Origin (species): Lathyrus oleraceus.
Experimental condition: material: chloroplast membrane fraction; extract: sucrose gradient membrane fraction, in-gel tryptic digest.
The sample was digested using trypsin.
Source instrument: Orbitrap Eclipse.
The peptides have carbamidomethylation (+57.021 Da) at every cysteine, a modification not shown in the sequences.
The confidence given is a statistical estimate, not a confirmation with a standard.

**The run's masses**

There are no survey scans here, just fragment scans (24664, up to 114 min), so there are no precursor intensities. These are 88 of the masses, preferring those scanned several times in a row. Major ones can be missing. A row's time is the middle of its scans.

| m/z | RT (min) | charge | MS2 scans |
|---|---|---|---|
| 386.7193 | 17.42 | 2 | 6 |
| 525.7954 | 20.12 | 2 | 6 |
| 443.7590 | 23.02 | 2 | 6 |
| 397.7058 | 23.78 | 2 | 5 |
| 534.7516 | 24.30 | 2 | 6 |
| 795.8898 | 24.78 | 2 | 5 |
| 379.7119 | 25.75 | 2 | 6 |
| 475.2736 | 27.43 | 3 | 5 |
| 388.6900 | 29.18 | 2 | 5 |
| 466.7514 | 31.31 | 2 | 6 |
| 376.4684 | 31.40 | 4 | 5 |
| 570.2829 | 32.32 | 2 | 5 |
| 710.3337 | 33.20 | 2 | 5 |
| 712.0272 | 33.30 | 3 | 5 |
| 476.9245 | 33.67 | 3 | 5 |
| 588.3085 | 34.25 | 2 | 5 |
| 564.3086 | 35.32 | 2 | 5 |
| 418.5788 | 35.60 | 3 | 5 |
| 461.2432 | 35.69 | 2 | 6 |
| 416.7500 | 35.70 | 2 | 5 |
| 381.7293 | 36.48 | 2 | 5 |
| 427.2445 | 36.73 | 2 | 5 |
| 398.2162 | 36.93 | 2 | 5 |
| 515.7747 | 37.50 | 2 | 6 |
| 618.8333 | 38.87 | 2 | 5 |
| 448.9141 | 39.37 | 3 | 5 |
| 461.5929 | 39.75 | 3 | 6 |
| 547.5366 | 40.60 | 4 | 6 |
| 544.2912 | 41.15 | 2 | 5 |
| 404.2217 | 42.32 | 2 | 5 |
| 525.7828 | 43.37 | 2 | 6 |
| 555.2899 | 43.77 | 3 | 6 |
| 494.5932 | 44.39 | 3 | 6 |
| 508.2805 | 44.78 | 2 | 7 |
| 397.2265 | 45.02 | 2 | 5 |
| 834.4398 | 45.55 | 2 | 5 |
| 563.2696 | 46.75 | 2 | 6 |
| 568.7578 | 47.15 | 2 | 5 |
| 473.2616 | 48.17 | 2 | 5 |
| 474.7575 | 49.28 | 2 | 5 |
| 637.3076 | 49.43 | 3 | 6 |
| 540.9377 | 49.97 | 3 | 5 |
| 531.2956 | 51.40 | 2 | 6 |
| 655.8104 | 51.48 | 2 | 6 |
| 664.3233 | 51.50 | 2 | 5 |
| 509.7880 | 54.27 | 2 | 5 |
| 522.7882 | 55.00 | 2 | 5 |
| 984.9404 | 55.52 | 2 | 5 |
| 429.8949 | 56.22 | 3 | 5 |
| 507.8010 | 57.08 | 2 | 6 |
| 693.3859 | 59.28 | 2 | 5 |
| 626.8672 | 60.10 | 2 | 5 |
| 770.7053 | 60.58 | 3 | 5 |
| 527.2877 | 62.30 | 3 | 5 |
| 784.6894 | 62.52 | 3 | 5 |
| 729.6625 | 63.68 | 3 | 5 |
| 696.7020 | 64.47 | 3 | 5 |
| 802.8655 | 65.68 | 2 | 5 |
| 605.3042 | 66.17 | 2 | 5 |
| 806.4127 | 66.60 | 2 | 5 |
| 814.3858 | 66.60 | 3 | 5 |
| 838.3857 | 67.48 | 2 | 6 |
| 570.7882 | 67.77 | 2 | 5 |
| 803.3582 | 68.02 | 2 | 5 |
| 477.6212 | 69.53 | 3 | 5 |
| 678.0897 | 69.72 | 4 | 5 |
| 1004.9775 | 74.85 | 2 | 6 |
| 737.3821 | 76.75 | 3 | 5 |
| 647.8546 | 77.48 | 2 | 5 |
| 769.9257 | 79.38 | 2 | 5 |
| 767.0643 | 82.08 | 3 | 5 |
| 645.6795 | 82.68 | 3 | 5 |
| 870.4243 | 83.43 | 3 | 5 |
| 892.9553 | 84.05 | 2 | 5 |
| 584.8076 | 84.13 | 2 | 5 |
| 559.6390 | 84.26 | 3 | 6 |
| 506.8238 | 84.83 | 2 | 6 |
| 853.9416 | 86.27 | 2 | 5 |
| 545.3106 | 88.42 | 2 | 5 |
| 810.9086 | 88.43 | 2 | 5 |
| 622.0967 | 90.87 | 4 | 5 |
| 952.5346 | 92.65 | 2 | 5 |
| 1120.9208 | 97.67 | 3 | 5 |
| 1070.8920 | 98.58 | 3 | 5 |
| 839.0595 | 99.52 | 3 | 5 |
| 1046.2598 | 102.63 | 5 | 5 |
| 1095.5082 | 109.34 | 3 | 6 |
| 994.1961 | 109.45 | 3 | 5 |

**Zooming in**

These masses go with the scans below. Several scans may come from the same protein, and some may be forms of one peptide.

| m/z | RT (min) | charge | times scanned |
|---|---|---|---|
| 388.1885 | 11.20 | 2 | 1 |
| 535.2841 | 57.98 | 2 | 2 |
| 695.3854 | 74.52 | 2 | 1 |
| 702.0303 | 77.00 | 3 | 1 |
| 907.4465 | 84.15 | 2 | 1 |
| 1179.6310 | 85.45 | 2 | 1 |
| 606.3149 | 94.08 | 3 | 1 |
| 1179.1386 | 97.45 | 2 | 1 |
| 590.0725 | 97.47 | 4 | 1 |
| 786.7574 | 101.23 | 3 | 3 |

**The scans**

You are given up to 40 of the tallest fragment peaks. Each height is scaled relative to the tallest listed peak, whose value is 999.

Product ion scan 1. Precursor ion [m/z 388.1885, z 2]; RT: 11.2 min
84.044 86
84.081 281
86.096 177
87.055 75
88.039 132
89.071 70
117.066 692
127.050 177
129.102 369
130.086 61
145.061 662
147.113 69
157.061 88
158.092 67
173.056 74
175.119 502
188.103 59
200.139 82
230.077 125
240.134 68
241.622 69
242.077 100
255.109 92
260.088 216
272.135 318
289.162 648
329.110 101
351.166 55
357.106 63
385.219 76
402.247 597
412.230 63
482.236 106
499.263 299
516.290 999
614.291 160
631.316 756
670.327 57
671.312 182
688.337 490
Annotation: 86.096 immonium L/I; 87.055 immonium N; 88.039 immonium D; 117.066 a2; 127.050 b2-H2O; 145.061 b2; 158.092 y1-NH3; 173.056 internal GD; 175.119 y1; 230.077 internal DN; 242.077 b3-H2O; 260.088 b3; 272.135 y2-NH3; 289.162 y2; 357.106 b4-NH3; 385.219 y3-NH3; 402.247 y3; 499.263 y4-NH3; 516.290 y4; 614.291 y5-NH3; 631.316 y5; 670.327 y6-H2O; 671.312 y6-NH3; 688.337 y6
Peptide call: SGDNLNR
Conf.: high
Source protein: glyceraldehyde-3-phosphate dehydrogenase (NADP(+)) (phosphorylating) (KIW84_050286, A0A9D4WKT7)

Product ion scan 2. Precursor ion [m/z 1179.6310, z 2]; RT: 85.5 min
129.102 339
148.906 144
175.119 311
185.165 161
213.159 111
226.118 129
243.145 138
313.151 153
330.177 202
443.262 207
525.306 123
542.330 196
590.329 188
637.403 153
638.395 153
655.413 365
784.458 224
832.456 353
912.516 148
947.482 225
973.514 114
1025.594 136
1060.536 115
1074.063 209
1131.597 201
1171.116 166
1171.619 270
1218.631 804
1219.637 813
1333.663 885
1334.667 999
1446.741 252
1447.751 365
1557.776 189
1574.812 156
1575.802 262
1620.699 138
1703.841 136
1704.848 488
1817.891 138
Annotation: 175.119 y1; 185.165 a2; 213.159 b2; 243.145 internal NK; 330.177 internal SNK; 443.262 internal LSNK; 525.306 b5-NH3; 542.330 b5; 590.329 y5; 637.403 b6-H2O; 638.395 b6-NH3; 655.413 b6; 784.458 b7; 832.456 y7; 912.516 b8; 947.482 y8; 1025.594 b9; 1131.597 y10; 1171.116 parent-NH3 2+; 1171.619 parent-NH3 2+ isotope; 1218.631 y11; 1219.637 y11 isotope; 1333.663 y12; 1334.667 y12 isotope; 1446.741 y13; 1447.751 y13 isotope; 1557.776 y14-NH3; 1574.812 y14; 1575.802 y14 isotope; 1703.841 y15
Peptide call: VLSNKIEQLN[Deamidated]SAIDEISSQLR
Conf.: high
Source protein: glyceraldehyde-3-phosphate dehydrogenase (NADP(+)) (phosphorylating) (KIW84_050286, A0A9D4WKT7)

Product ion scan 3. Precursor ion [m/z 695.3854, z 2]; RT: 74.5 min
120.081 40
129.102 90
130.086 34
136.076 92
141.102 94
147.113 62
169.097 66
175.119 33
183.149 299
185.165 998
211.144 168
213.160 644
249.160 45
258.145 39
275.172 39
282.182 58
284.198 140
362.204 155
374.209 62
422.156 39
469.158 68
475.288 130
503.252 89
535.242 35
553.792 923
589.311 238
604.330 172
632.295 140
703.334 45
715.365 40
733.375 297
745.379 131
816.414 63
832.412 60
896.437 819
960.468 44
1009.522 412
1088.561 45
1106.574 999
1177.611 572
Annotation: 129.102 y1-H2O; 130.086 y1-NH3; 136.076 immonium Y; 141.102 internal AP-CO; 147.113 y1; 169.097 internal AP; 183.149 internal PL-CO; 185.165 a2; 211.144 internal PL; 213.160 b2; 258.145 y2-NH3; 275.172 y2; 282.182 internal IAP; 284.198 b3; 362.204 y3; 374.209 internal PLY; 422.156 internal YEE; 475.288 y4; 503.252 internal PLYE; 535.242 internal LYEE; 553.792 y9 2+; 589.311 y10 2+; 604.330 y5; 632.295 internal PLYEE; 715.365 y6-H2O; 733.375 y6; 745.379 internal PLYEEL; 896.437 y7; 1009.522 y8; 1088.561 y9-H2O; 1106.574 y9; 1177.611 y10
Peptide call: VIAPLYEELSQK
Conf.: high
Source protein: Thioredoxin F-type, chloroplastic (P29450)

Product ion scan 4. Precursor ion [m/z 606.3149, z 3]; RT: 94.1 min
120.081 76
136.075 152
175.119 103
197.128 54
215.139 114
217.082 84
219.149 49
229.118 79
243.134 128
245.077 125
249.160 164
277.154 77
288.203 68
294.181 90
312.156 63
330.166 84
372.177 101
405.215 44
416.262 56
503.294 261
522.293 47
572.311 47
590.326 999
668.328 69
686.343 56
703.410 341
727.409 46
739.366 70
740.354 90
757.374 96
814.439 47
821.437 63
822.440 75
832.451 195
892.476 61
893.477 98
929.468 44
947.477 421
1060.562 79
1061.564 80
Against scan 2, the neutral mass is about 541.32 Da lighter. The peaks in common include that scan's y1, y5, y7 and y8. Shifted by that mass: that scan's b7 to 243.134 (b2 here).
Annotation: 175.119 y1; 215.139 a2; 217.082 internal DE-CO; 229.118 internal ID; 243.134 b2; 245.077 internal DE; 288.203 y2; 312.156 internal EIS-H2O; 330.166 internal EIS; 372.177 b3; 416.262 y3; 503.294 y4; 572.311 y5-H2O; 590.326 y5; 668.328 b6-H2O; 703.410 y6; 739.366 b7-H2O; 757.374 b7; 814.439 y7-H2O; 832.451 y7; 929.468 y8-H2O; 947.477 y8; 1060.562 y9; 1061.564 y9 isotope
Peptide call: IEQ[Deamidated]LNSAIDEISSQLR
Conf.: fairly high
Alternatives: IEQLN[Deamidated]SAIDEISSQLR, very low
Source protein: glyceraldehyde-3-phosphate dehydrogenase (NADP(+)) (phosphorylating) (KIW84_050286, A0A9D4WKT7)

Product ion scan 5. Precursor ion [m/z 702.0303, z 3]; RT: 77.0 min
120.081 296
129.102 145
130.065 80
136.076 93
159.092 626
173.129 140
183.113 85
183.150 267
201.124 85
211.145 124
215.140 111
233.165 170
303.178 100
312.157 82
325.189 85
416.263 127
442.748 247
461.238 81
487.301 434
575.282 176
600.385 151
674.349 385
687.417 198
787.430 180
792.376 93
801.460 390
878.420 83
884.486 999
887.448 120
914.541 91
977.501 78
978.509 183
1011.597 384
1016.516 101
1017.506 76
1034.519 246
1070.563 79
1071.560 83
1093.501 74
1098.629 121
Annotation: 120.081 immonium F; 129.102 y1-H2O; 159.092 immonium W; 173.129 a2; 183.113 b2-H2O; 183.150 internal PI-CO; 201.124 b2; 211.145 internal PI; 312.157 b3-H2O; 442.748 y9 2+; 461.238 y5; 575.282 y6; 674.349 y7; 787.430 y8; 884.486 y9; 887.448 b8; 1016.516 b9-H2O; 1034.519 b9; 1070.563 y10; 1071.560 y10 isotope
Peptide call: VTEVNKDTFWPIVNAAGDK
Conf.: fairly high
Source protein: Thioredoxin F-type, chloroplastic (P29450)

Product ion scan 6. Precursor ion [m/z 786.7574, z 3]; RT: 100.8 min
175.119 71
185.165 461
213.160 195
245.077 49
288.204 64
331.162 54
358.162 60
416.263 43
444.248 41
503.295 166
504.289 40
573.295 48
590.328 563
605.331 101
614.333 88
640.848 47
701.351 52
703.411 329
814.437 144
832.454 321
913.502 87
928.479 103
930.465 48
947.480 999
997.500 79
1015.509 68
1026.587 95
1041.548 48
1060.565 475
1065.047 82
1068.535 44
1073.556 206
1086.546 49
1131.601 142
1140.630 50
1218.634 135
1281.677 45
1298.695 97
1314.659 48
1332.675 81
The same neutral mass as scan 2, at another charge, but 15 min later. A modification may sit on another residue here, which would move the fragments between the two sites. Recurring here: that scan's b2, y1, y5, y7, y8, y10 and y11.
Annotation: 175.119 y1; 185.165 a2; 213.160 b2; 245.077 internal DE; 288.204 y2; 331.162 internal SN[Deamidated]K; 358.162 internal IDE; 416.263 y3; 444.248 internal LSN[Deamidated]K; 503.295 y4; 573.295 y5-NH3; 590.328 y5; 605.331 b11-H2O 2+; 614.333 b11 2+; 640.848 b12-H2O 2+; 703.411 y6; 814.437 y7-H2O; 832.454 y7; 913.502 b8; 928.479 b17 2+; 947.480 y8; 1026.587 b9; 1060.565 y9; 1065.047 y19-NH3 2+; 1073.556 y19 2+; 1131.601 y10; 1140.630 b10; 1218.634 y11; 1281.677 b12-NH3; 1298.695 b12; 1314.659 y12-H2O; 1332.675 y12
Peptide call: VLSN[Deamidated]KIEQLNSAIDEISSQLR
Conf.: medium
Alternatives: VLSNKIEQ[Deamidated]LNSAIDEISSQLR, very low
Source protein: glyceraldehyde-3-phosphate dehydrogenase (NADP(+)) (phosphorylating) (KIW84_050286, A0A9D4WKT7)

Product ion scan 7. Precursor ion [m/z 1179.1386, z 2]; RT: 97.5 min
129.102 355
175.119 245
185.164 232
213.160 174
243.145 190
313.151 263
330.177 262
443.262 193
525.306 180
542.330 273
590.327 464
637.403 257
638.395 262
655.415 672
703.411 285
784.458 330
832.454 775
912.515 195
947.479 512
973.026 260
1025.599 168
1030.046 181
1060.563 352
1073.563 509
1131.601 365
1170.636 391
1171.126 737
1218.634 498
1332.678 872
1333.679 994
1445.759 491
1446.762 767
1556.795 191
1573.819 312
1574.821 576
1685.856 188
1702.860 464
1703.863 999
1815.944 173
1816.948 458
Compared with scan 2, the neutral mass is about 0.98 Da lighter. Shared peaks include scan 2's b8, b9, y1, y5, y7, y8, y10 and y11. Moved by the same mass: that scan's y12 to 1332.678, y13 to 1445.759, y14 to 1573.819, y15 to 1702.860.
Annotation: 175.119 y1; 185.164 a2; 213.160 b2; 243.145 internal NK; 330.177 internal SNK; 443.262 internal LSNK; 525.306 b5-NH3; 542.330 b5; 590.327 y5; 637.403 b6-H2O; 655.415 b6; 703.411 y6; 784.458 b7; 832.454 y7; 912.515 b8; 947.479 y8; 1025.599 b9; 1060.563 y9; 1131.601 y10; 1218.634 y11; 1332.678 y12; 1333.679 y12 isotope; 1445.759 y13; 1446.762 y13 isotope; 1556.795 y14-NH3; 1573.819 y14; 1574.821 y14 isotope; 1702.860 y15; 1815.944 y16
Peptide call: VLSNKIEQLNSAIDEISSQLR
Conf.: high
Source protein: glyceraldehyde-3-phosphate dehydrogenase (NADP(+)) (phosphorylating) (KIW84_050286, A0A9D4WKT7)

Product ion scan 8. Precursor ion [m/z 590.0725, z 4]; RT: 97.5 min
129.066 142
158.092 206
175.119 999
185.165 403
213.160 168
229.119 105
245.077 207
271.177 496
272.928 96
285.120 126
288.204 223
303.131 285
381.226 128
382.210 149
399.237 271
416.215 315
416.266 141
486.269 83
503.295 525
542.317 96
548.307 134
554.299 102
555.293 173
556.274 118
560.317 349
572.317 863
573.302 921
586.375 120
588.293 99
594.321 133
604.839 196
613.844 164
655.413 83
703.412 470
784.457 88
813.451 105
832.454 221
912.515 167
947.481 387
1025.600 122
The same neutral mass as scan 7, in a different charge state and at about the same time. Shared peaks include scan 7's b6, b7, b8, b9, y1, y6, y7 and y8.
Annotation: 158.092 y1-NH3; 175.119 y1; 185.165 a2; 213.160 b2; 229.119 internal ID; 245.077 internal DE; 271.177 y2-NH3; 285.120 internal SSQ-H2O; 288.204 y2; 303.131 internal SSQ; 399.237 y3-NH3; 416.215 internal ISSQ; 416.266 y3; 486.269 y4-NH3; 503.295 y4; 572.317 y5-H2O; 573.302 y5-NH3; 604.839 b11-H2O 2+; 613.844 b11 2+; 655.413 b6; 703.412 y6; 784.457 b7; 832.454 y7; 912.515 b8; 947.481 y8; 1025.600 b9
Peptide call: VLSNKIEQLNSAIDEISSQLR
Conf.: high
Source protein: glyceraldehyde-3-phosphate dehydrogenase (NADP(+)) (phosphorylating) (KIW84_050286, A0A9D4WKT7)

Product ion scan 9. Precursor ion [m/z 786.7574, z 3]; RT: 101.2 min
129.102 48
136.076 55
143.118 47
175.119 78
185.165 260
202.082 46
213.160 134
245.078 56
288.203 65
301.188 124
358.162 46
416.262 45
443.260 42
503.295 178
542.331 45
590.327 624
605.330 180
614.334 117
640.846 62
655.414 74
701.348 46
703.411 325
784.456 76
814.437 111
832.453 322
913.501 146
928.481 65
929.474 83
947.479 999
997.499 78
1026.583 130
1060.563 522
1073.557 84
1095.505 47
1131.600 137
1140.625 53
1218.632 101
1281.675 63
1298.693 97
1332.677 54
Same neutral mass as scan 2, in a different charge state, but 16 min later. A modification may sit on another residue here, which would move the fragments between the two sites. Recurring here: scan 2's b6, b7, y1, y5, y7, y8, y10 and y11.
Annotation: 175.119 y1; 185.165 a2; 202.082 internal SN; 213.160 b2; 245.078 internal DE; 288.203 y2; 358.162 internal IDE; 416.262 y3; 443.260 internal LSNK; 503.295 y4; 542.331 b5; 590.327 y5; 605.330 b11-H2O 2+; 614.334 b11 2+; 640.846 b12-H2O 2+; 655.414 b6; 703.411 y6; 784.456 b7; 814.437 y7-H2O; 832.453 y7; 913.501 b8; 928.481 b17 2+; 929.474 y8-H2O; 947.479 y8; 1026.583 b9; 1060.563 y9; 1073.557 y19 2+; 1131.600 y10; 1140.625 b10; 1218.632 y11; 1281.675 b12-NH3; 1298.693 b12; 1332.677 y12
Peptide call: VLSNKIEQ[Deamidated]LNSAIDEISSQLR
Conf.: high
Source protein: glyceraldehyde-3-phosphate dehydrogenase (NADP(+)) (phosphorylating) (KIW84_050286, A0A9D4WKT7)

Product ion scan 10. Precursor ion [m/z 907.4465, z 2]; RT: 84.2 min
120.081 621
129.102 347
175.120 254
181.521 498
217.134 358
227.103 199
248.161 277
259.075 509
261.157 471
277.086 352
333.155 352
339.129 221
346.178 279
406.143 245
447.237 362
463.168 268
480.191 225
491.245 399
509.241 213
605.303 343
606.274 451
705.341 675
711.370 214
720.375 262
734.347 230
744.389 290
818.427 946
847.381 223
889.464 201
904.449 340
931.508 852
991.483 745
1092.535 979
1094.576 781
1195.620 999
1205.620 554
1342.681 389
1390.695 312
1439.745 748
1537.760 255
Annotation: 120.081 immonium F; 129.102 y1-H2O; 248.161 y2; 346.178 internal PFT; 491.245 y4; 509.241 internal PFTY; 606.274 y5; 705.341 y6; 711.370 y12-H2O 2+; 720.375 y12 2+; 818.427 y7; 931.508 y8; 1094.576 y9; 1195.620 y10; 1342.681 y11; 1439.745 y12
Peptide call: EGTSPFTYIIVDNETK
Conf.: high
Source protein: Carbohydrate kinase PfkB domain-containing protein (KIW84_061767, A0A9D4W3A8)

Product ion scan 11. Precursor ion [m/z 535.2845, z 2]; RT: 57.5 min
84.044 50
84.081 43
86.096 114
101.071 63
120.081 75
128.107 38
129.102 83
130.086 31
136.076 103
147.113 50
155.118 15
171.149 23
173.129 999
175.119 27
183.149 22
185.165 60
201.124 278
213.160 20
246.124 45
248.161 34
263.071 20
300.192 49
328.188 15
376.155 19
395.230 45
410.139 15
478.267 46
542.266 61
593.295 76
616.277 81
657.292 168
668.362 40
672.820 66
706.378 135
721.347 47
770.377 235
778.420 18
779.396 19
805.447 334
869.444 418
Annotation: 84.081 immonium K-NH3; 86.096 immonium L/I; 120.081 immonium F; 129.102 y1-H2O; 130.086 y1-NH3; 147.113 y1; 173.129 a2; 185.165 internal VL-CO; 201.124 b2; 213.160 internal VL; 248.161 y2; 263.071 internal DM[Oxidation]; 300.192 b3; 328.188 internal VLD; 376.155 internal LDM[Oxidation]; 395.230 y3; 410.139 internal DM[Oxidation]F; 478.267 y4-CH4SO; 542.266 y4; 593.295 y5-CH4SO; 657.292 y5; 706.378 y6-CH4SO; 770.377 y6; 805.447 y7-CH4SO; 869.444 y7
Peptide call: TVVLDM[Oxidation]FTK
Conf.: high
Source protein: Thioredoxin F-type, chloroplastic (P29450)

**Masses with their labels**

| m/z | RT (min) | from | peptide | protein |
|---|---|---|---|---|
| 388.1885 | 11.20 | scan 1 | SGDNLNR | glyceraldehyde-3-phosphate dehydrogenase (NADP(+)) (phosphorylating) (A0A9D4WKT7) |
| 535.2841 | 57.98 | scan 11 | TVVLDM[Oxidation]FTK | Thioredoxin F-type, chloroplastic (P29450) |
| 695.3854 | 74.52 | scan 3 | VIAPLYEELSQK | Thioredoxin F-type, chloroplastic (P29450) |
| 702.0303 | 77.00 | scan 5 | VTEVNKDTFWPIVNAAGDK | Thioredoxin F-type, chloroplastic (P29450) |
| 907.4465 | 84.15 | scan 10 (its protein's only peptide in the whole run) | EGTSPFTYIIVDNETK | Carbohydrate kinase PfkB domain-containing protein (A0A9D4W3A8) (rests on one peptide) |
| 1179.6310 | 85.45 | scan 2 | VLSNKIEQLN[Deamidated]SAIDEISSQLR | glyceraldehyde-3-phosphate dehydrogenase (NADP(+)) (phosphorylating) (A0A9D4WKT7) |
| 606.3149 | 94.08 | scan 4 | IEQ[Deamidated]LNSAIDEISSQLR (site uncertain) | glyceraldehyde-3-phosphate dehydrogenase (NADP(+)) (phosphorylating) (A0A9D4WKT7) |
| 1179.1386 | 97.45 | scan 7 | VLSNKIEQLNSAIDEISSQLR | glyceraldehyde-3-phosphate dehydrogenase (NADP(+)) (phosphorylating) (A0A9D4WKT7) |
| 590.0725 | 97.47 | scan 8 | VLSNKIEQLNSAIDEISSQLR | glyceraldehyde-3-phosphate dehydrogenase (NADP(+)) (phosphorylating) (A0A9D4WKT7) |
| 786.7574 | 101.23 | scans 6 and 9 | VLSNKIEQ[Deamidated]LNSAIDEISSQLR | glyceraldehyde-3-phosphate dehydrogenase (NADP(+)) (phosphorylating) (A0A9D4WKT7) |

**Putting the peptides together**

- Scans 1, 2, 4, 6, 7, 8 and 9: 3 peptides of glyceraldehyde-3-phosphate dehydrogenase (NADP(+)) (phosphorylating) (KIW84_050286, A0A9D4WKT7). These scans cover residues 125-152 of its 636 residues.
- Scans 3, 5 and 11: 3 peptides of Thioredoxin F-type, chloroplastic (P29450). These scans cover residues 77-104 and 111-122 of its 182 residues.